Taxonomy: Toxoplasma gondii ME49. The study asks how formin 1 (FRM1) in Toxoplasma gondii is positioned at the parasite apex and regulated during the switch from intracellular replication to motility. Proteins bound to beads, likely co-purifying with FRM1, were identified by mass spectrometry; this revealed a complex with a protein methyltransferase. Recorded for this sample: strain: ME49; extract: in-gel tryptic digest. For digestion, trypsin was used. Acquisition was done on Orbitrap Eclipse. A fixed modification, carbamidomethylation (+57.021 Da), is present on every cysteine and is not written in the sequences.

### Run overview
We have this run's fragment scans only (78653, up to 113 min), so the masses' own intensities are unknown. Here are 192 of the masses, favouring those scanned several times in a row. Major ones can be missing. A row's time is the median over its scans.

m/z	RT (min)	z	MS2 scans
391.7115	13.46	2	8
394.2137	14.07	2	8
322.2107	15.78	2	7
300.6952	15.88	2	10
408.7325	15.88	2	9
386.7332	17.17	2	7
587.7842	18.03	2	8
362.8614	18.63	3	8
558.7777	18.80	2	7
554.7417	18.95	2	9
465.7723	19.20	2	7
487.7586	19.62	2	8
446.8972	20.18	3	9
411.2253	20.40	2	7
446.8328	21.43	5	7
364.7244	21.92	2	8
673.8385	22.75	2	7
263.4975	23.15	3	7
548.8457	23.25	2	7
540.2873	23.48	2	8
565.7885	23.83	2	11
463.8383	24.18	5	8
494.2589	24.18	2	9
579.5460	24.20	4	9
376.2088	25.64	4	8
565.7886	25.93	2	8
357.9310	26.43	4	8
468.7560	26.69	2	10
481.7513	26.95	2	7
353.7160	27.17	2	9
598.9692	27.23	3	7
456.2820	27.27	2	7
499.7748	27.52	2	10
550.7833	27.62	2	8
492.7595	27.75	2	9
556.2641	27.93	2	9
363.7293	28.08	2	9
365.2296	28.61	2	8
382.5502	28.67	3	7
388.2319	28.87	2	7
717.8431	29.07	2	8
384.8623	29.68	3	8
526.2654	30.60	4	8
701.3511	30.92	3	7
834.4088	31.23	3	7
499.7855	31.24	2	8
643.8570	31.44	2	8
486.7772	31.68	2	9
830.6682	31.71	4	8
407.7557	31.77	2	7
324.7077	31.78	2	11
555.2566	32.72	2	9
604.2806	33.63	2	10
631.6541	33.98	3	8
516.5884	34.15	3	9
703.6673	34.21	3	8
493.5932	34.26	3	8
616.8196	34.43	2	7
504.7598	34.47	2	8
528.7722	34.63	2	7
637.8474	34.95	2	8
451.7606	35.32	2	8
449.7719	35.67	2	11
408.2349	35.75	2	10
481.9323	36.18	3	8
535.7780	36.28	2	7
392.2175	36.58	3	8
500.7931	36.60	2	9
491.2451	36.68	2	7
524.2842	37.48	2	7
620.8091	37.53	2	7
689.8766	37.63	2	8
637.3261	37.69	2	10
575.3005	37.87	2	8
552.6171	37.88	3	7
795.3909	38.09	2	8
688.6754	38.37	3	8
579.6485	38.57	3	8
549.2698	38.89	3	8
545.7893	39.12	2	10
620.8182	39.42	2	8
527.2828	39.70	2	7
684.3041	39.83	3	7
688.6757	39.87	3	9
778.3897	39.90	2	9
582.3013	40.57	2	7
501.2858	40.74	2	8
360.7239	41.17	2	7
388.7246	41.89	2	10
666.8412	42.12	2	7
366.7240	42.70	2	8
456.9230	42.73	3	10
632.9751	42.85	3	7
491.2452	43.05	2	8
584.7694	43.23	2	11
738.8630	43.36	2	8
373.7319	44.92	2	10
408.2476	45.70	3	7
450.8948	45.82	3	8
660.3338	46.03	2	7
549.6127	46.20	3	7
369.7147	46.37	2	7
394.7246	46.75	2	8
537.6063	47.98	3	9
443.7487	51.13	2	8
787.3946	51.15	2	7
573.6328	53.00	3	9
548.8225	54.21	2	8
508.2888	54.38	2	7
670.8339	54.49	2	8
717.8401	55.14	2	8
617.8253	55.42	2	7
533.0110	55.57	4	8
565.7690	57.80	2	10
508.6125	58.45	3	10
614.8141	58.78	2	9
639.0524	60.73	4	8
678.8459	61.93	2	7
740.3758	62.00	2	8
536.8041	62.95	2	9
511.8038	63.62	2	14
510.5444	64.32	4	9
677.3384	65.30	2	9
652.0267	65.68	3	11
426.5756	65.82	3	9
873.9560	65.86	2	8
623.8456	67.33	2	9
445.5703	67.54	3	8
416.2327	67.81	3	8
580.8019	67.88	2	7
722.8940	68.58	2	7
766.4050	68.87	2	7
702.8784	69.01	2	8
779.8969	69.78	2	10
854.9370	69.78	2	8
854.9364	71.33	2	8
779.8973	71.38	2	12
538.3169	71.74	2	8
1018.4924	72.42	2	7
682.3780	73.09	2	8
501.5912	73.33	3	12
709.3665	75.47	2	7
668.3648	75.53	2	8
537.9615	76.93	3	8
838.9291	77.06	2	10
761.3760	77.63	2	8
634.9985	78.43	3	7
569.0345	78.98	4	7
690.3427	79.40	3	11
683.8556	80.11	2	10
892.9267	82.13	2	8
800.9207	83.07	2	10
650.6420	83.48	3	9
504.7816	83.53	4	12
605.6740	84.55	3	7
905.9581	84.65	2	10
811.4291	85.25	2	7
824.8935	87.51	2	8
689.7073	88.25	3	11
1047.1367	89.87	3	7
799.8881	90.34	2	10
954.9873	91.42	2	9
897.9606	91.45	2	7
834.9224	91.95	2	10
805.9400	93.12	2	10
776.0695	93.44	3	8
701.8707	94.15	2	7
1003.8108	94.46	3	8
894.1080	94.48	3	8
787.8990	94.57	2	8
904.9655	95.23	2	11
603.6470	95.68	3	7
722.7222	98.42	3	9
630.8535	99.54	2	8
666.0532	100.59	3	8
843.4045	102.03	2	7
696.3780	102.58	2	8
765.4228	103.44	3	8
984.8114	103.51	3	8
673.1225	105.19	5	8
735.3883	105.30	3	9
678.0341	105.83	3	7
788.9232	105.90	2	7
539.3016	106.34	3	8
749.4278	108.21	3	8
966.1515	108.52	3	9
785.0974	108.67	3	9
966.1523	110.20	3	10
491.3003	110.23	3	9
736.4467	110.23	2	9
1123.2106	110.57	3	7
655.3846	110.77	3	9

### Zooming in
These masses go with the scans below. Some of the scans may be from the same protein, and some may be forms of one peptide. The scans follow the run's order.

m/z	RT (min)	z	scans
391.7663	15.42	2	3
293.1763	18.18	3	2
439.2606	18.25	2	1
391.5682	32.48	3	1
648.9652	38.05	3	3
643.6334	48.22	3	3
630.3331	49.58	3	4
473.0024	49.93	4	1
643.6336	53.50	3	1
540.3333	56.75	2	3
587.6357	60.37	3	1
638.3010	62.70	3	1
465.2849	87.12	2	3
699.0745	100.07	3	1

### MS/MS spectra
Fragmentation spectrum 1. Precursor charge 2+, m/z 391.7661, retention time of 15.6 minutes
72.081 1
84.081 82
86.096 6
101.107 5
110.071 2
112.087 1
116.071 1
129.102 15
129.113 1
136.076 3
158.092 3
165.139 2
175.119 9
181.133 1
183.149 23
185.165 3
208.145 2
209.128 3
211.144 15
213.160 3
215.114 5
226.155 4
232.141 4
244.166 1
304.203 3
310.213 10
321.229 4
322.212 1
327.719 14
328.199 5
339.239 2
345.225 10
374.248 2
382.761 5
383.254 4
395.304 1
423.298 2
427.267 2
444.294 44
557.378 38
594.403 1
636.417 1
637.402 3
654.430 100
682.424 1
Match: KPIVIGR
Confidence: very high, 99%
Source protein: isocitrate dehydrogenase (NADP(+)) (TGME49_313140, S8EUA8)
Explained peaks:
72.081 1 immonium V
84.081 82 immonium K-17
86.096 6 immonium L/I
101.107 5 a_1
110.071 2 ?
112.087 1 immonium R-17
116.071 1 ?
129.102 15 ?
129.113 1 immonium R
136.076 3 ?
158.092 3 y_1-17
165.139 2 ?
175.119 9 y_1
181.133 1 ?
183.149 23 ?
185.165 3 int IV-28
208.145 2 b_2-18
209.128 3 b_2-17
211.144 15 b_4-17^2+
213.160 3 int IV
215.114 5 y_2-17
226.155 4 b_2
232.141 4 y_2
244.166 1 ?
304.203 3 ?
310.213 10 int PIV
321.229 4 b_3-18
322.212 1 b_3-17
327.719 14 y_6^2+
328.199 5 y_3-17
339.239 2 b_3
345.225 10 y_3
374.248 2 ?
382.761 5 precursor-18^2+
383.254 4 precursor-17^2+
395.304 1 ?
423.298 2 int PIVI
427.267 2 y_4-17
444.294 44 y_4
557.378 38 y_5
594.403 1 ?
636.417 1 ?
637.402 3 y_6-17
654.430 100 y_6
682.424 1 ?

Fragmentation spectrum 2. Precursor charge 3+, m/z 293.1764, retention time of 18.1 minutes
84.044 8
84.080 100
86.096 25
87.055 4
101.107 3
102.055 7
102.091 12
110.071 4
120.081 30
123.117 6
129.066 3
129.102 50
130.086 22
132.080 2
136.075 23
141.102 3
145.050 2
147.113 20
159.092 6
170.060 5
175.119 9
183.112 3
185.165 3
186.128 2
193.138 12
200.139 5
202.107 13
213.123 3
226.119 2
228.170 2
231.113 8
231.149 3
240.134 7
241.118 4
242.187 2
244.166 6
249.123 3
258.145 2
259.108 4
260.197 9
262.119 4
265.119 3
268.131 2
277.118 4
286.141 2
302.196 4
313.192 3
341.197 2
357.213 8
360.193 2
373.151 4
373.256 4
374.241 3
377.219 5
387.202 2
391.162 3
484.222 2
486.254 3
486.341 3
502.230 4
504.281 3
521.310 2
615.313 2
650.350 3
Match: VKEFNLK
Confidence: very high, 99%
Source protein: isocitrate dehydrogenase (NADP(+)) (TGME49_313140, S8EUA8)
Explained peaks:
84.044 8 immonium E-18
84.080 100 immonium K-17
86.096 25 immonium L/I
87.055 4 immonium N
101.107 3 immonium K
102.055 7 immonium E
102.091 12 ?
110.071 4 ?
120.081 30 immonium F
123.117 6 ?
129.066 3 ?
129.102 50 y_1-18
130.086 22 y_1-17
132.080 2 ?
136.075 23 ?
141.102 3 ?
145.050 2 ?
147.113 20 y_1
159.092 6 ?
170.060 5 ?
175.119 9 ?
183.112 3 ?
185.165 3 ?
186.128 2 ?
193.138 12 ?
200.139 5 ?
202.107 13 ?
213.123 3 ?
226.119 2 ?
228.170 2 b_2
231.113 8 ?
231.149 3 ?
240.134 7 ?
241.118 4 ?
242.187 2 y_2-18
244.166 6 ?
249.123 3 ?
258.145 2 ?
259.108 4 ?
260.197 9 y_2
262.119 4 ?
265.119 3 ?
268.131 2 ?
277.118 4 ?
286.141 2 ?
302.196 4 ?
313.192 3 ?
341.197 2 ?
357.213 8 b_3
360.193 2 ?
373.151 4 int EFN-18
373.256 4 ?
374.241 3 y_3
377.219 5 ?
387.202 2 ?
391.162 3 int EFN
484.222 2 ?
486.254 3 ?
486.341 3 ?
502.230 4 ?
504.281 3 b_4
521.310 2 y_4
615.313 2 ?
650.350 3 y_5

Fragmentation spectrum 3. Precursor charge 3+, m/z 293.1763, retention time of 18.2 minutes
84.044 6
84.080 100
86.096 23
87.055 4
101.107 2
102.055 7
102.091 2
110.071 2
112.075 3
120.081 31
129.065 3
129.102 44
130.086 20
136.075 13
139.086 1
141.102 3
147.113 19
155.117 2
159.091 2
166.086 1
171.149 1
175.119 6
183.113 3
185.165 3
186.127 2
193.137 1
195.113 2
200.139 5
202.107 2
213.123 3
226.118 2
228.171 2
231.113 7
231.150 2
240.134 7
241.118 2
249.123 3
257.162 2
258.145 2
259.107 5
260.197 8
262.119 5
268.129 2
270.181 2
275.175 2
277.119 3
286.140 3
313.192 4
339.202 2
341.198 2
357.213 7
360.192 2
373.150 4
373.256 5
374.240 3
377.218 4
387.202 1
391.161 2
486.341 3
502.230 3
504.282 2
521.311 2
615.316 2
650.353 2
The same precursor as scan 2 and at about the same time. Shared peaks include that scan's b_2, b_3, b_4, y_1, y_2, y_3, y_4 and y_5.
Match: VKEFNLK
Confidence: very high, 98%
Source protein: isocitrate dehydrogenase (NADP(+)) (TGME49_313140, S8EUA8)
Explained peaks:
84.044 6 immonium E-18
84.080 100 immonium K-17
86.096 23 immonium L/I
87.055 4 immonium N
101.107 2 immonium K
102.055 7 immonium E
102.091 2 ?
110.071 2 ?
112.075 3 ?
120.081 31 immonium F
129.065 3 ?
129.102 44 y_1-18
130.086 20 y_1-17
136.075 13 ?
139.086 1 ?
141.102 3 ?
147.113 19 y_1
155.117 2 ?
159.091 2 ?
166.086 1 ?
171.149 1 ?
175.119 6 ?
183.113 3 ?
185.165 3 ?
186.127 2 ?
193.137 1 ?
195.113 2 ?
200.139 5 ?
202.107 2 ?
213.123 3 ?
226.118 2 ?
228.171 2 b_2
231.113 7 ?
231.150 2 ?
240.134 7 ?
241.118 2 ?
249.123 3 ?
257.162 2 ?
258.145 2 ?
259.107 5 ?
260.197 8 y_2
262.119 5 ?
268.129 2 ?
270.181 2 ?
275.175 2 ?
277.119 3 ?
286.140 3 ?
313.192 4 ?
339.202 2 b_3-18
341.198 2 ?
357.213 7 b_3
360.192 2 ?
373.150 4 int EFN-18
373.256 5 ?
374.240 3 y_3
377.218 4 ?
387.202 1 ?
391.161 2 int EFN
486.341 3 ?
502.230 3 ?
504.282 2 b_4
521.311 2 y_4
615.316 2 ?
650.353 2 y_5

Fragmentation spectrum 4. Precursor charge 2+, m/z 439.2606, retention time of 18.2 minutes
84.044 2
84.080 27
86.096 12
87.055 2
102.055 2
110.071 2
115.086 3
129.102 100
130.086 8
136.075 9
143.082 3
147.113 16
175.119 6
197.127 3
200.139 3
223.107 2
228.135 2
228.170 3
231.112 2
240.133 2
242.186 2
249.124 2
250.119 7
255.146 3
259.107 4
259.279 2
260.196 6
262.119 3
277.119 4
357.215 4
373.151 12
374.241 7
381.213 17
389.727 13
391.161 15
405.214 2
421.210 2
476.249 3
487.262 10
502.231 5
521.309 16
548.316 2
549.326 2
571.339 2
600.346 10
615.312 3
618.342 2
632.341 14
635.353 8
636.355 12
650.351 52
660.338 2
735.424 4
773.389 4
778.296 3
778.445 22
Same neutral mass as scan 3, in a different charge state and at about the same time. Shared peaks include scan 3's b_2, b_3, y_1, y_2, y_3, y_4 and y_5.
Match: VKEFNLK
Confidence: very high, 99%
Source protein: isocitrate dehydrogenase (NADP(+)) (TGME49_313140, S8EUA8)
Explained peaks:
84.044 2 immonium E-18
84.080 27 immonium K-17
86.096 12 immonium L/I
87.055 2 immonium N
102.055 2 immonium E
110.071 2 ?
115.086 3 ?
129.102 100 y_1-18
130.086 8 y_1-17
136.075 9 ?
143.082 3 ?
147.113 16 y_1
175.119 6 ?
197.127 3 ?
200.139 3 int NL-28
223.107 2 ?
228.135 2 int NL
228.170 3 b_2
231.112 2 ?
240.133 2 ?
242.186 2 y_2-18
249.124 2 int EF-28
250.119 7 ?
255.146 3 ?
259.107 4 int EF-18
259.279 2 ?
260.196 6 y_2
262.119 3 int FN
277.119 4 int EF
357.215 4 b_3
373.151 12 int EFN-18
374.241 7 y_3
381.213 17 y_6-17^2+
389.727 13 y_6^2+
391.161 15 int EFN
405.214 2 int KEF
421.210 2 ?
476.249 3 ?
487.262 10 b_4-17
502.231 5 ?
521.309 16 y_4
548.316 2 ?
549.326 2 ?
571.339 2 ?
600.346 10 ?
615.312 3 ?
618.342 2 ?
632.341 14 y_5-18
635.353 8 ?
636.355 12 ?
650.351 52 y_5
660.338 2 ?
735.424 4 ?
773.389 4 ?
778.296 3 ?
778.445 22 y_6

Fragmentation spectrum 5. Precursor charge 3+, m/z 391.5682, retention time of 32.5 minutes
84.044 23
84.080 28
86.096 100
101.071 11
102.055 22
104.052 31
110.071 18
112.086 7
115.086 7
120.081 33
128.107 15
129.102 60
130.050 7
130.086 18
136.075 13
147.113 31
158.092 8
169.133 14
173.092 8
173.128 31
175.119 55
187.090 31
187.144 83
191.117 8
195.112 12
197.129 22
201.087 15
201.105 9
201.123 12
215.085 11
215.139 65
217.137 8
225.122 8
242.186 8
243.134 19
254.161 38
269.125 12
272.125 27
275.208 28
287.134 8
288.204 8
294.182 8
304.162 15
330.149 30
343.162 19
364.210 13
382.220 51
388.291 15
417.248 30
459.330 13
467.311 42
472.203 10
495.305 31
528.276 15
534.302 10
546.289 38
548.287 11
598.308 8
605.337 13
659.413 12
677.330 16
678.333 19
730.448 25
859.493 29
Match: VTLEAAEAIKK
Confidence: very high, 99%
Source protein: isocitrate dehydrogenase (NADP(+)) (TGME49_313140, S8EUA8)
Explained peaks:
84.044 23 immonium E-18
84.080 28 immonium K-17
86.096 100 immonium L/I
101.071 11 ?
102.055 22 immonium E
104.052 31 ?
110.071 18 ?
112.086 7 ?
115.086 7 ?
120.081 33 ?
128.107 15 ?
129.102 60 y_1-18
130.050 7 ?
130.086 18 y_1-17
136.075 13 ?
147.113 31 y_1
158.092 8 ?
169.133 14 ?
173.092 8 ?
173.128 31 a_2
175.119 55 ?
187.090 31 ?
187.144 83 ?
191.117 8 ?
195.112 12 ?
197.129 22 ?
201.087 15 ?
201.105 9 ?
201.123 12 b_2
215.085 11 ?
215.139 65 ?
217.137 8 ?
225.122 8 ?
242.186 8 ?
243.134 19 ?
254.161 38 ?
269.125 12 ?
272.125 27 int EAA
275.208 28 y_2
287.134 8 ?
288.204 8 ?
294.182 8 ?
304.162 15 ?
330.149 30 ?
343.162 19 int AAEA
364.210 13 ?
382.220 51 ?
388.291 15 y_3
417.248 30 ?
459.330 13 y_4
467.311 42 ?
472.203 10 ?
495.305 31 ?
528.276 15 ?
534.302 10 ?
546.289 38 ?
548.287 11 ?
598.308 8 ?
605.337 13 ?
659.413 12 y_6
677.330 16 ?
678.333 19 ?
730.448 25 y_7
859.493 29 y_8
Likely interfering peptide: RPQIMELER (3+), giving y_1 at 175.119 | b_2 at 254.161 | y_2 at 304.162 | b_3 at 382.220 | y_3 at 417.248 | b_4 at 495.305 | y_4 at 546.289 | y_5 at 677.330

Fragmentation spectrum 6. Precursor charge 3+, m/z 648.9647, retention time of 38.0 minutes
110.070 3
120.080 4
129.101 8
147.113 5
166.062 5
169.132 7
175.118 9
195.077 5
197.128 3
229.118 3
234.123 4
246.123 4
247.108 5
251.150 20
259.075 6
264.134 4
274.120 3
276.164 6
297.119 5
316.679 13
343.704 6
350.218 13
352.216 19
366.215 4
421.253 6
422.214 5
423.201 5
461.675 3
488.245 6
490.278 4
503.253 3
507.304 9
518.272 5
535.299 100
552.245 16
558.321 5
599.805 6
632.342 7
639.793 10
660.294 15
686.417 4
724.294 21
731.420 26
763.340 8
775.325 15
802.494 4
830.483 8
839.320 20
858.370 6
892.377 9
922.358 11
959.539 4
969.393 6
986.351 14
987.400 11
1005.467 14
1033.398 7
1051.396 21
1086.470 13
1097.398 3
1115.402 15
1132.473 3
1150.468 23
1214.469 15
Match: IHVANPVVEM(+15.99)DGDEM(+15.99)TR
Confidence: very high, 99%
Source protein: isocitrate dehydrogenase (NADP(+)) (TGME49_313140, S8EUA8)
Explained peaks:
110.070 3 immonium H
120.080 4 ?
129.101 8 ?
147.113 5 ?
166.062 5 ?
169.132 7 int PV-28
175.118 9 y_1
195.077 5 ?
197.128 3 int PV
229.118 3 int VE
234.123 4 ?
246.123 4 ?
247.108 5 ?
251.150 20 b_2
259.075 6 ?
264.134 4 ?
274.120 3 ?
276.164 6 y_2
297.119 5 ?
316.679 13 b_6^2+
343.704 6 ?
350.218 13 b_3
352.216 19 ?
366.215 4 b_7^2+
421.253 6 b_4
422.214 5 int HVAN
423.201 5 y_3
461.675 3 ?
488.245 6 y_4-64
490.278 4 ?
503.253 3 ?
507.304 9 a_5
518.272 5 b_5-17
535.299 100 b_5
552.245 16 y_4
558.321 5 ?
599.805 6 ?
632.342 7 b_6
639.793 10 ?
660.294 15 y_6-64
686.417 4 ?
724.294 21 y_6
731.420 26 b_7
763.340 8 ?
775.325 15 y_7-64
802.494 4 a_8
830.483 8 b_8
839.320 20 y_7
858.370 6 ?
892.377 9 ?
922.358 11 y_8-64
959.539 4 b_9
969.393 6 ?
986.351 14 y_8
987.400 11 ?
1005.467 14 ?
1033.398 7 ?
1051.396 21 y_9-64
1086.470 13 ?
1097.398 3 y_9-18
1115.402 15 y_9
1132.473 3 ?
1150.468 23 y_10-64
1214.469 15 y_10

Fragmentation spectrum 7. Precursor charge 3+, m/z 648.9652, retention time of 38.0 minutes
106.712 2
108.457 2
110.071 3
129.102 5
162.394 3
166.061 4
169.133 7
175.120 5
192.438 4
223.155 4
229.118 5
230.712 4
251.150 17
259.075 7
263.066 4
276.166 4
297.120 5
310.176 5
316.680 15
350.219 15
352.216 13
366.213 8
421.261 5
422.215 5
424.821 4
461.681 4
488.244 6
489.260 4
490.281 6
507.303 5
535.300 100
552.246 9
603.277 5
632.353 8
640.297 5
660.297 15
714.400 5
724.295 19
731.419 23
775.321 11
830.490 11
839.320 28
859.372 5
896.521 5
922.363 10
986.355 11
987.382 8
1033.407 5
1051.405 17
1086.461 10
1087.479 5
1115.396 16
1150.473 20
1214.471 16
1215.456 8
The same precursor as scan 6 and at about the same time. Shared peaks include that scan's y_1, y_2, y_4, y_6, y_7, y_8, y_9 and y_10.
Match: IHVANPVVEM(+15.99)DGDEM(+15.99)TR
Confidence: very high, 99%
Source protein: isocitrate dehydrogenase (NADP(+)) (TGME49_313140, S8EUA8)
Explained peaks:
106.712 2 ?
108.457 2 ?
110.071 3 immonium H
129.102 5 ?
162.394 3 ?
166.061 4 ?
169.133 7 ?
175.120 5 y_1
192.438 4 ?
223.155 4 a_2
229.118 5 int VE
230.712 4 ?
251.150 17 b_2
259.075 7 ?
263.066 4 ?
276.166 4 y_2
297.120 5 ?
310.176 5 ?
316.680 15 b_6^2+
350.219 15 b_3
352.216 13 ?
366.213 8 b_7^2+
421.261 5 b_4
422.215 5 int HVAN
424.821 4 ?
461.681 4 ?
488.244 6 y_4-64
489.260 4 ?
490.281 6 ?
507.303 5 a_5
535.300 100 b_5
552.246 9 y_4
603.277 5 y_5-64
632.353 8 b_6
640.297 5 ?
660.297 15 y_6-64
714.400 5 b_7-17
724.295 19 y_6
731.419 23 b_7
775.321 11 y_7-64
830.490 11 b_8
839.320 28 y_7
859.372 5 ?
896.521 5 ?
922.363 10 y_8-64
986.355 11 y_8
987.382 8 ?
1033.407 5 ?
1051.405 17 y_9-64
1086.461 10 ?
1087.479 5 ?
1115.396 16 y_9
1150.473 20 y_10-64
1214.471 16 y_10
1215.456 8 ?

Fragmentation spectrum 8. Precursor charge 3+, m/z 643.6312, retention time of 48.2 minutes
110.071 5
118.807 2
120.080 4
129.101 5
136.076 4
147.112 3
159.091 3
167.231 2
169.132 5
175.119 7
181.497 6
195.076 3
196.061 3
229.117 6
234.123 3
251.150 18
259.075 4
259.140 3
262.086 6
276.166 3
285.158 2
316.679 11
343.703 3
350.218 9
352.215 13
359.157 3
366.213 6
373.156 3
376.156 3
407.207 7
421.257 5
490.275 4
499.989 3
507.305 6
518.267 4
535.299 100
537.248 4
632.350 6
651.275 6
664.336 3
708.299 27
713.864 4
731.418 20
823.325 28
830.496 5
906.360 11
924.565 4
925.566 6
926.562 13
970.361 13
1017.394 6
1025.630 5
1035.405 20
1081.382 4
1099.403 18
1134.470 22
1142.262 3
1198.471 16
Compared with scan 6, the neutral mass is about 16.00 Da lighter. Shared peaks include that scan's b_4, b_5, b_6, b_6^2+, b_7, b_7^2+, y_1 and y_2. Shifted by that mass: that scan's y_3 to 407.207, y_6 to 708.299, y_7 to 823.325, y_8 to 970.361, y_9 to 1099.403.
Match: IHVANPVVEM(+15.99)DGDEMTR
Confidence: very high, 99%
Source protein: isocitrate dehydrogenase (NADP(+)) (TGME49_313140, S8EUA8)
Explained peaks:
110.071 5 immonium H
118.807 2 ?
120.080 4 ?
129.101 5 ?
136.076 4 ?
147.112 3 ?
159.091 3 ?
167.231 2 ?
169.132 5 ?
175.119 7 y_1
181.497 6 ?
195.076 3 ?
196.061 3 ?
229.117 6 int VE
234.123 3 ?
251.150 18 b_2
259.075 4 ?
259.140 3 y_2-17
262.086 6 ?
276.166 3 y_2
285.158 2 int VAN
316.679 11 b_6^2+
343.703 3 ?
350.218 9 b_3
352.215 13 ?
359.157 3 ?
366.213 6 b_7^2+
373.156 3 ?
376.156 3 int VEM(+15.99)
407.207 7 y_3
421.257 5 b_4
490.275 4 ?
499.989 3 ?
507.305 6 a_5
518.267 4 b_5-17
535.299 100 b_5
537.248 4 ?
632.350 6 b_6
651.275 6 y_5
664.336 3 ?
708.299 27 y_6
713.864 4 ?
731.418 20 b_7
823.325 28 y_7
830.496 5 ?
906.360 11 y_8-64
924.565 4 ?
925.566 6 ?
926.562 13 ?
970.361 13 y_8
1017.394 6 ?
1025.630 5 ?
1035.405 20 y_9-64
1081.382 4 y_9-18
1099.403 18 y_9
1134.470 22 y_10-64
1142.262 3 ?
1198.471 16 y_10

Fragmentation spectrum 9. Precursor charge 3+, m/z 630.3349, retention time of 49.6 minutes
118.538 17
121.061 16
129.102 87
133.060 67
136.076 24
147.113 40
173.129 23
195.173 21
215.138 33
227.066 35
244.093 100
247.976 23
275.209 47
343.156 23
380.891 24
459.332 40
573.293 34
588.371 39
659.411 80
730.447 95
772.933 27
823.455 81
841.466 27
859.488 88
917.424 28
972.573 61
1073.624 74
Against scan 5, the neutral mass is about 716.30 Da heavier. Shared peaks include that scan's y_1, y_2, y_4, y_6, y_7 and y_8. Moved by the same mass: scan 5's b_2 to 917.424 (b_8 here).
Match: DQTEDKVTLEAAEAIKK
Confidence: very high, 99%
Source protein: isocitrate dehydrogenase (NADP(+)) (TGME49_313140, S8EUA8)
Explained peaks:
118.538 17 ?
121.061 16 ?
129.102 87 y_1-18
133.060 67 ?
136.076 24 ?
147.113 40 y_1
173.129 23 ?
195.173 21 ?
215.138 33 int TL
227.066 35 b_2-17
244.093 100 b_2
247.976 23 ?
275.209 47 y_2
343.156 23 ?
380.891 24 ?
459.332 40 y_4
573.293 34 ?
588.371 39 y_5
659.411 80 y_6
730.447 95 y_7
772.933 27 y_14^2+
823.455 81 y_15^2+
841.466 27 ?
859.488 88 y_8
917.424 28 b_8
972.573 61 y_9
1073.624 74 y_10

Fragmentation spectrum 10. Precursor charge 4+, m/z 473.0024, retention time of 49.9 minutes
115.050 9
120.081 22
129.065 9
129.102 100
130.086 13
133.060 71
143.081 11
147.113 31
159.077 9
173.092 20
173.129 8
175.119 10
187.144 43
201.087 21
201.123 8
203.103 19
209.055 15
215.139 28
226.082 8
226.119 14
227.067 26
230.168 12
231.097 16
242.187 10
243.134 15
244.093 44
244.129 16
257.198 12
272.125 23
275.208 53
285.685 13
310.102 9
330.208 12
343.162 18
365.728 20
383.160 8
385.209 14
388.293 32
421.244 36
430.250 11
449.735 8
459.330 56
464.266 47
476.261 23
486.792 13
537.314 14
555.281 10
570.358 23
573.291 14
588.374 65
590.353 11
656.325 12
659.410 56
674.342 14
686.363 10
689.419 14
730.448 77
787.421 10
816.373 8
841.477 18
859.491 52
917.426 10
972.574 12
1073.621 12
Same neutral mass as scan 9, in a different charge state and at about the same time. Recurring here: scan 9's y_2, y_4, y_5, y_6, y_7, y_8, y_9 and y_10.
Match: DQTEDKVTLEAAEAIKK
Confidence: very high, 99%
Source protein: isocitrate dehydrogenase (NADP(+)) (TGME49_313140, S8EUA8)
Explained peaks:
115.050 9 ?
120.081 22 ?
129.065 9 ?
129.102 100 y_1-18
130.086 13 y_1-17
133.060 71 ?
143.081 11 int AA
147.113 31 y_1
159.077 9 ?
173.092 20 int EA-28
173.129 8 int VT-28
175.119 10 ?
187.144 43 int TL-28
201.087 21 int EA
201.123 8 int VT
203.103 19 int TE-28
209.055 15 ?
215.139 28 int TL
226.082 8 b_2-18
226.119 14 ?
227.067 26 b_2-17
230.168 12 y_4^2+
231.097 16 int TE
242.187 10 int IK
243.134 15 int LE
244.093 44 b_2
244.129 16 int DK
257.198 12 y_2-18
272.125 23 int EAA
275.208 53 y_2
285.685 13 y_5-18^2+
310.102 9 ?
330.208 12 y_6^2+
343.162 18 int AAEA
365.728 20 y_7^2+
383.160 8 ?
385.209 14 int LEAA
388.293 32 y_3
421.244 36 y_8-18^2+
430.250 11 y_8^2+
449.735 8 ?
459.330 56 y_4
464.266 47 ?
476.261 23 ?
486.792 13 y_9^2+
537.314 14 y_10^2+
555.281 10 ?
570.358 23 y_5-18
573.291 14 ?
588.374 65 y_5
590.353 11 ?
656.325 12 ?
659.410 56 y_6
674.342 14 ?
686.363 10 ?
689.419 14 ?
730.448 77 y_7
787.421 10 ?
816.373 8 b_7
841.477 18 y_8-18
859.491 52 y_8
917.426 10 b_8
972.574 12 y_9
1073.621 12 y_10

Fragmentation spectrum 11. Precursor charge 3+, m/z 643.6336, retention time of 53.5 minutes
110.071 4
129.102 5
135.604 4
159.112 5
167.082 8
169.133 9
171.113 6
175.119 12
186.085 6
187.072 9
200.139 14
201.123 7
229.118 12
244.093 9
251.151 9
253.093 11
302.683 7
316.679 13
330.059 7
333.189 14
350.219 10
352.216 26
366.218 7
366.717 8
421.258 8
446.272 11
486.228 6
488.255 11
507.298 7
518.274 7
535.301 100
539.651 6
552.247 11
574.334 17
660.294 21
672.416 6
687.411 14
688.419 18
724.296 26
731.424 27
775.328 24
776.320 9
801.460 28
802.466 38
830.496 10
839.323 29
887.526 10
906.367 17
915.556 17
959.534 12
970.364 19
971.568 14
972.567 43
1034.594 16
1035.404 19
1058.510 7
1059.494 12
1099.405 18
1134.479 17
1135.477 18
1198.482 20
The same precursor as scan 8, but 5 min later. A modification may sit on another residue here, which would move the fragments between the two sites. Recurring here: that scan's b_5, b_6^2+, b_7, b_7^2+, y_1, y_8, y_9 and y_10.
Match: IHVANPVVEMDGDEM(+15.99)TR
Confidence: very high, 99%
Source protein: isocitrate dehydrogenase (NADP(+)) (TGME49_313140, S8EUA8)
Explained peaks:
110.071 4 immonium H
129.102 5 ?
135.604 4 ?
159.112 5 ?
167.082 8 ?
169.133 9 ?
171.113 6 ?
175.119 12 y_1
186.085 6 ?
187.072 9 ?
200.139 14 ?
201.123 7 ?
229.118 12 ?
244.093 9 ?
251.151 9 b_2
253.093 11 ?
302.683 7 ?
316.679 13 b_6^2+
330.059 7 ?
333.189 14 ?
350.219 10 b_3
352.216 26 ?
366.218 7 b_7^2+
366.717 8 ?
421.258 8 b_4
446.272 11 ?
486.228 6 ?
488.255 11 ?
507.298 7 ?
518.274 7 b_5-17
535.301 100 b_5
539.651 6 ?
552.247 11 y_4
574.334 17 ?
660.294 21 y_6-64
672.416 6 ?
687.411 14 ?
688.419 18 ?
724.296 26 y_6
731.424 27 b_7
775.328 24 y_7-64
776.320 9 ?
801.460 28 ?
802.466 38 ?
830.496 10 b_8
839.323 29 y_7
887.526 10 ?
906.367 17 y_8-64
915.556 17 ?
959.534 12 b_9
970.364 19 y_8
971.568 14 ?
972.567 43 ?
1034.594 16 ?
1035.404 19 y_9-64
1058.510 7 ?
1059.494 12 ?
1099.405 18 y_9
1134.479 17 y_10-64
1135.477 18 y_10-64 isotope
1198.482 20 y_10
Likely interfering peptide: AGGEGLNLQIASR (2+), giving y_3 at 333.189 | y_4 at 446.272 | y_5 at 574.334 | y_7 at 801.460 | y_9 at 971.568

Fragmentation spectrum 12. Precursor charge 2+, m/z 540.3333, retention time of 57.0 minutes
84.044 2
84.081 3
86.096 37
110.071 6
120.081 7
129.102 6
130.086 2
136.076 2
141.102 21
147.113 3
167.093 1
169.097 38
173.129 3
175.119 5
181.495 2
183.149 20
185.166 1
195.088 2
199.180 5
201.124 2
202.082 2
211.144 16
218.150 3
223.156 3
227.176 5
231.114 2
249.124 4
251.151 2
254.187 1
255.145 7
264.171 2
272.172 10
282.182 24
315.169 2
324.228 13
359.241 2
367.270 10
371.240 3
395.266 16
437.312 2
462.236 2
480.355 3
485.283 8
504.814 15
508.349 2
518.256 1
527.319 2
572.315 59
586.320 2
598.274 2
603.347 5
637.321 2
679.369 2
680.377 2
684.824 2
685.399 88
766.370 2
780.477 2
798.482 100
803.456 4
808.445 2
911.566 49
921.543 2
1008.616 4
Match: APILISNVPR
Confidence: very high, 99%
Source protein: isocitrate dehydrogenase (NADP(+)) (TGME49_313140, S8EUA8)
Explained peaks:
84.044 2 ?
84.081 3 ?
86.096 37 immonium L/I
110.071 6 ?
120.081 7 ?
129.102 6 ?
130.086 2 ?
136.076 2 ?
141.102 21 a_2
147.113 3 ?
167.093 1 ?
169.097 38 b_2
173.129 3 int IS-28
175.119 5 y_1
181.495 2 ?
183.149 20 int PI-28
185.166 1 ?
195.088 2 ?
199.180 5 int IL-28
201.124 2 int IS
202.082 2 int SN
211.144 16 int PI
218.150 3 ?
223.156 3 ?
227.176 5 int IL
231.114 2 ?
249.124 4 ?
251.151 2 ?
254.187 1 a_3
255.145 7 y_2-17
264.171 2 b_3-18
272.172 10 y_2
282.182 24 b_3
315.169 2 int ISN
324.228 13 int PIL
359.241 2 ?
367.270 10 a_4
371.240 3 y_3
395.266 16 b_4
437.312 2 int PILI
462.236 2 ?
480.355 3 a_5
485.283 8 y_4
504.814 15 y_9^2+
508.349 2 b_5
518.256 1 ?
527.319 2 ?
572.315 59 y_5
586.320 2 ?
598.274 2 ?
603.347 5 ?
637.321 2 ?
679.369 2 ?
680.377 2 ?
684.824 2 ?
685.399 88 y_6
766.370 2 ?
780.477 2 y_7-18
798.482 100 y_7
803.456 4 ?
808.445 2 ?
911.566 49 y_8
921.543 2 ?
1008.616 4 y_9

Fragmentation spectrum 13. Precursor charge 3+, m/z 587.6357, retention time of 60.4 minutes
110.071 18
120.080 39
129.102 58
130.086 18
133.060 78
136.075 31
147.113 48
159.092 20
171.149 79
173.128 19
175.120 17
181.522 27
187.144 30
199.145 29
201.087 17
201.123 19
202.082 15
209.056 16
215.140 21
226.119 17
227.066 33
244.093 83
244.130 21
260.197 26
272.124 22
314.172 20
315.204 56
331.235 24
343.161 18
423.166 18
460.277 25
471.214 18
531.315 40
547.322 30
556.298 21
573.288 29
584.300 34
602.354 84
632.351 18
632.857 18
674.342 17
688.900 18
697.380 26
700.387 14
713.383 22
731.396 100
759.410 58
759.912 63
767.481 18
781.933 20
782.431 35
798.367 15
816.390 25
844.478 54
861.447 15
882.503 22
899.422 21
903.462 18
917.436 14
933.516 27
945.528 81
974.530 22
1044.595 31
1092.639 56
Against scan 10, this peptide measures about 128.10 Da lighter. Shared peaks include that scan's b_2 and y_1. Shifted by that mass: scan 10's y_3 to 260.197 (y_2 here), y_4 to 331.235 (y_3 here), y_5 to 460.277 (y_4 here), y_6 to 531.315 (y_5 here), y_7 to 602.354 (y_6 here).
Match: DQTEDKVTLEAAEAIK
Confidence: very high, 99%
Source protein: isocitrate dehydrogenase (NADP(+)) (TGME49_313140, S8EUA8)
Explained peaks:
110.071 18 ?
120.080 39 ?
129.102 58 y_1-18
130.086 18 y_1-17
133.060 78 ?
136.075 31 ?
147.113 48 y_1
159.092 20 ?
171.149 79 ?
173.128 19 ?
175.120 17 ?
181.522 27 ?
187.144 30 ?
199.145 29 ?
201.087 17 ?
201.123 19 ?
202.082 15 ?
209.056 16 ?
215.140 21 ?
226.119 17 ?
227.066 33 b_2-17
244.093 83 b_2
244.130 21 ?
260.197 26 y_2
272.124 22 int EAA
314.172 20 ?
315.204 56 ?
331.235 24 y_3
343.161 18 int AAEA
423.166 18 ?
460.277 25 y_4
471.214 18 ?
531.315 40 y_5
547.322 30 ?
556.298 21 ?
573.288 29 ?
584.300 34 ?
602.354 84 y_6
632.351 18 ?
632.857 18 ?
674.342 17 ?
688.900 18 ?
697.380 26 ?
700.387 14 ?
713.383 22 y_7-18
731.396 100 y_7
759.410 58 y_14^2+
759.912 63 y_14^2+ isotope
767.481 18 ?
781.933 20 ?
782.431 35 ?
798.367 15 b_7-18
816.390 25 ?
844.478 54 y_8
861.447 15 ?
882.503 22 ?
899.422 21 b_8-18
903.462 18 ?
917.436 14 ?
933.516 27 ?
945.528 81 y_9
974.530 22 ?
1044.595 31 y_10
1092.639 56 ?
Likely interfering peptide: VVDALGNPIDGKGPIPAK (3+), giving b_2 at 199.145 | b_3 at 314.172 | y_3 at 315.204 | y_8 at 767.481 | y_9 at 882.503 | y_11 at 1092.639

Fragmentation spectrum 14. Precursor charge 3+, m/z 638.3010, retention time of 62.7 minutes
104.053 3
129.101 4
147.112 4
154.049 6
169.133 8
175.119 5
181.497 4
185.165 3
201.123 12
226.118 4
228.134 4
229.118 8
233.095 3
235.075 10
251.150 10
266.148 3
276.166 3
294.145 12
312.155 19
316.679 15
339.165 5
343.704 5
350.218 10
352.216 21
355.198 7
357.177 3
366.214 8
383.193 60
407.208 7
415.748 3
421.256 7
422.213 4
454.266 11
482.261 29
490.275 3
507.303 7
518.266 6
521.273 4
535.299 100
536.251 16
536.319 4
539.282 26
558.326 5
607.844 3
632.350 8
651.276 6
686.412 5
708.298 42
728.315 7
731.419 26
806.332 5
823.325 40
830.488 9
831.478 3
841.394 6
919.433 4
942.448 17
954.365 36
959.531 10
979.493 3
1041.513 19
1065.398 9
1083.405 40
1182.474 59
Relative to scan 8, this peptide measures about 15.99 Da lighter. Shared peaks include scan 8's b_7, b_7^2+, y_1, y_2, y_3, y_5, y_6 and y_7. Shifted by that mass: that scan's y_8 to 954.365, y_9 to 1083.405, y_10 to 1182.474.
Match: IHVANPVVEMDGDEMTR
Confidence: very high, 99%
Source protein: isocitrate dehydrogenase (NADP(+)) (TGME49_313140, S8EUA8)
Explained peaks:
104.053 3 immonium M
129.101 4 ?
147.112 4 ?
154.049 6 ?
169.133 8 ?
175.119 5 y_1
181.497 4 ?
185.165 3 ?
201.123 12 int VE-28
226.118 4 ?
228.134 4 ?
229.118 8 int VE
233.095 3 int MT
235.075 10 ?
251.150 10 b_2
266.148 3 ?
276.166 3 y_2
294.145 12 ?
312.155 19 ?
316.679 15 b_6^2+
339.165 5 ?
343.704 5 ?
350.218 10 b_3
352.216 21 ?
355.198 7 ?
357.177 3 ?
366.214 8 b_7^2+
383.193 60 ?
407.208 7 y_3
415.748 3 b_8^2+
421.256 7 b_4
422.213 4 int HVAN
454.266 11 ?
482.261 29 ?
490.275 3 ?
507.303 7 a_5
518.266 6 b_5-17
521.273 4 ?
535.299 100 b_5
536.251 16 y_4
536.319 4 ?
539.282 26 ?
558.326 5 ?
607.844 3 ?
632.350 8 b_6
651.276 6 y_5
686.412 5 ?
708.298 42 y_6
728.315 7 ?
731.419 26 b_7
806.332 5 ?
823.325 40 y_7
830.488 9 b_8
831.478 3 ?
841.394 6 ?
919.433 4 ?
942.448 17 ?
954.365 36 y_8
959.531 10 b_9
979.493 3 ?
1041.513 19 ?
1065.398 9 y_9-18
1083.405 40 y_9
1182.474 59 y_10

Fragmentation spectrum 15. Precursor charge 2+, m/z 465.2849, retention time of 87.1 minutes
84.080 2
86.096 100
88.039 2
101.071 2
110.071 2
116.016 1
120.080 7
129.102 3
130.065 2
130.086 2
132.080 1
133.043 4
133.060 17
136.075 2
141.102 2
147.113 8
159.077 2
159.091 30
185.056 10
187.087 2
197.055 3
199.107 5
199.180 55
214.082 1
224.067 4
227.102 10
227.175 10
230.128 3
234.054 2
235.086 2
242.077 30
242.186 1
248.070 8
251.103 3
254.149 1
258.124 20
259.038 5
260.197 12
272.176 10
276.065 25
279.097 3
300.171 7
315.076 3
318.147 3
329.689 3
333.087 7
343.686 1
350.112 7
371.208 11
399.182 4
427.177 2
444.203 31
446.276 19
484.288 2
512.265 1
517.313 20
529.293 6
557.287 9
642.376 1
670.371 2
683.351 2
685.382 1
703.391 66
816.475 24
Match: ILWAWIK
Confidence: very high, 99%
Source protein: isocitrate dehydrogenase (NADP(+)) (TGME49_313140, S8EUA8)
Explained peaks:
84.080 2 immonium K-17
86.096 100 immonium L/I
88.039 2 ?
101.071 2 ?
110.071 2 ?
116.016 1 ?
120.080 7 ?
129.102 3 y_1-18
130.065 2 ?
130.086 2 y_1-17
132.080 1 ?
133.043 4 ?
133.060 17 ?
136.075 2 ?
141.102 2 ?
147.113 8 y_1
159.077 2 ?
159.091 30 immonium W
185.056 10 ?
187.087 2 ?
197.055 3 ?
199.107 5 ?
199.180 55 a_2
214.082 1 ?
224.067 4 ?
227.102 10 ?
227.175 10 b_2
230.128 3 int WA-28
234.054 2 ?
235.086 2 ?
242.077 30 ?
242.186 1 y_2-18
248.070 8 ?
251.103 3 ?
254.149 1 ?
258.124 20 int WA
259.038 5 ?
260.197 12 y_2
272.176 10 int LW-28
276.065 25 ?
279.097 3 ?
300.171 7 int LW
315.076 3 ?
318.147 3 ?
329.689 3 ?
333.087 7 ?
343.686 1 y_5-17^2+
350.112 7 ?
371.208 11 int LWA
399.182 4 ?
427.177 2 ?
444.203 31 int WAW
446.276 19 y_3
484.288 2 b_4
512.265 1 ?
517.313 20 y_4
529.293 6 ?
557.287 9 int LWAW
642.376 1 a_5
670.371 2 b_5
683.351 2 ?
685.382 1 ?
703.391 66 y_5
816.475 24 y_6

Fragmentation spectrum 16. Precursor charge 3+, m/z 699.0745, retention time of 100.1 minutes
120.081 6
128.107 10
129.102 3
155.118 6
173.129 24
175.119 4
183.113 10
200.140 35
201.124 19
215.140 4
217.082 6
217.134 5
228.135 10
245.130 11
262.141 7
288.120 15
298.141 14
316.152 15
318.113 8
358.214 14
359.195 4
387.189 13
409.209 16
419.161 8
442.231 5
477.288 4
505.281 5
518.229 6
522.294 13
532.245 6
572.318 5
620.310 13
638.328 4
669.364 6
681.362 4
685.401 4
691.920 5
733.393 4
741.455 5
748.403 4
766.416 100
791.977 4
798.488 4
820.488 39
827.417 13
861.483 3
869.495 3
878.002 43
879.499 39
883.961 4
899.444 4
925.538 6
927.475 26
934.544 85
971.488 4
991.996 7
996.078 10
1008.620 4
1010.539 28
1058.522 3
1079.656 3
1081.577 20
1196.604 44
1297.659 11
Compared with scan 12, the neutral mass is about 1015.55 Da heavier. Shared peaks include that scan's y_1, y_5, y_6, y_7 and y_9.
Match: NILDGTVFRAPILISNVPR
Confidence: very high, 99%
Source protein: isocitrate dehydrogenase (NADP(+)) (TGME49_313140, S8EUA8)
Explained peaks:
120.081 6 immonium F
128.107 10 ?
129.102 3 ?
155.118 6 ?
173.129 24 ?
175.119 4 y_1
183.113 10 ?
200.140 35 a_2
201.124 19 ?
215.140 4 ?
217.082 6 ?
217.134 5 ?
228.135 10 b_2
245.130 11 ?
262.141 7 ?
288.120 15 ?
298.141 14 ?
316.152 15 ?
318.113 8 ?
358.214 14 ?
359.195 4 ?
387.189 13 ?
409.209 16 ?
419.161 8 ?
442.231 5 ?
477.288 4 ?
505.281 5 ?
518.229 6 ?
522.294 13 ?
532.245 6 ?
572.318 5 y_5
620.310 13 ?
638.328 4 ?
669.364 6 ?
681.362 4 ?
685.401 4 y_6
691.920 5 y_12^2+
733.393 4 ?
741.455 5 y_13^2+
748.403 4 ?
766.416 100 ?
791.977 4 y_14^2+
798.488 4 y_7
820.488 39 y_15^2+
827.417 13 ?
861.483 3 ?
869.495 3 y_16-17^2+
878.002 43 y_16^2+
879.499 39 ?
883.961 4 ?
899.444 4 ?
925.538 6 y_17-18^2+
927.475 26 ?
934.544 85 y_17^2+
971.488 4 ?
991.996 7 ?
996.078 10 ?
1008.620 4 y_9
1010.539 28 ?
1058.522 3 ?
1079.656 3 y_10
1081.577 20 ?
1196.604 44 ?
1297.659 11 ?
Likely interfering peptide: VTDAMLPFLFDK (2+), giving b_2 at 201.124 | y_2 at 262.141 | b_3 at 316.152 | b_4 at 387.189 | y_3 at 409.209 | b_5 at 518.229 | y_4 at 522.294 | y_5 at 669.364 | y_6 at 766.416 | y_7 at 879.499 | y_8 at 1010.539 | y_9 at 1081.577 | y_10 at 1196.604 | y_11 at 1297.659

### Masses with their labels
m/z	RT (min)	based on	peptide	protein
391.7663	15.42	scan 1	KPIVIGR	isocitrate dehydrogenase (NADP(+)) (S8EUA8)
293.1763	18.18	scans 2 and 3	VKEFNLK	isocitrate dehydrogenase (NADP(+)) (S8EUA8)
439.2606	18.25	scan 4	VKEFNLK	isocitrate dehydrogenase (NADP(+)) (S8EUA8)
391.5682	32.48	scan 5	VTLEAAEAIKK	isocitrate dehydrogenase (NADP(+)) (S8EUA8)
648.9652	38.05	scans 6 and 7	IHVANPVVEM(+15.99)DGDEM(+15.99)TR	isocitrate dehydrogenase (NADP(+)) (S8EUA8)
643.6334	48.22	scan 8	IHVANPVVEM(+15.99)DGDEMTR	isocitrate dehydrogenase (NADP(+)) (S8EUA8)
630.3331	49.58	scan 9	DQTEDKVTLEAAEAIKK	isocitrate dehydrogenase (NADP(+)) (S8EUA8)
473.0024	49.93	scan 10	DQTEDKVTLEAAEAIKK	isocitrate dehydrogenase (NADP(+)) (S8EUA8)
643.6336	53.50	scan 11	IHVANPVVEMDGDEM(+15.99)TR	isocitrate dehydrogenase (NADP(+)) (S8EUA8)
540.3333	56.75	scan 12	APILISNVPR	isocitrate dehydrogenase (NADP(+)) (S8EUA8)
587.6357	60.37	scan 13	DQTEDKVTLEAAEAIK	isocitrate dehydrogenase (NADP(+)) (S8EUA8)
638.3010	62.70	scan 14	IHVANPVVEMDGDEMTR	isocitrate dehydrogenase (NADP(+)) (S8EUA8)
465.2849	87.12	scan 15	ILWAWIK	isocitrate dehydrogenase (NADP(+)) (S8EUA8)
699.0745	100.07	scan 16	NILDGTVFRAPILISNVPR	isocitrate dehydrogenase (NADP(+)) (S8EUA8)

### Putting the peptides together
- Scans 1, 2, 3, 4, 5, 6, 7, 8, 9, 10, 11, 12, 13, 14, 15 and 16: 9 peptides of isocitrate dehydrogenase (NADP(+)) (TGME49_313140, S8EUA8). These scans cover residues 176-199, 222-238, 255-261, 273-291 and 298-304 of its 621 residues.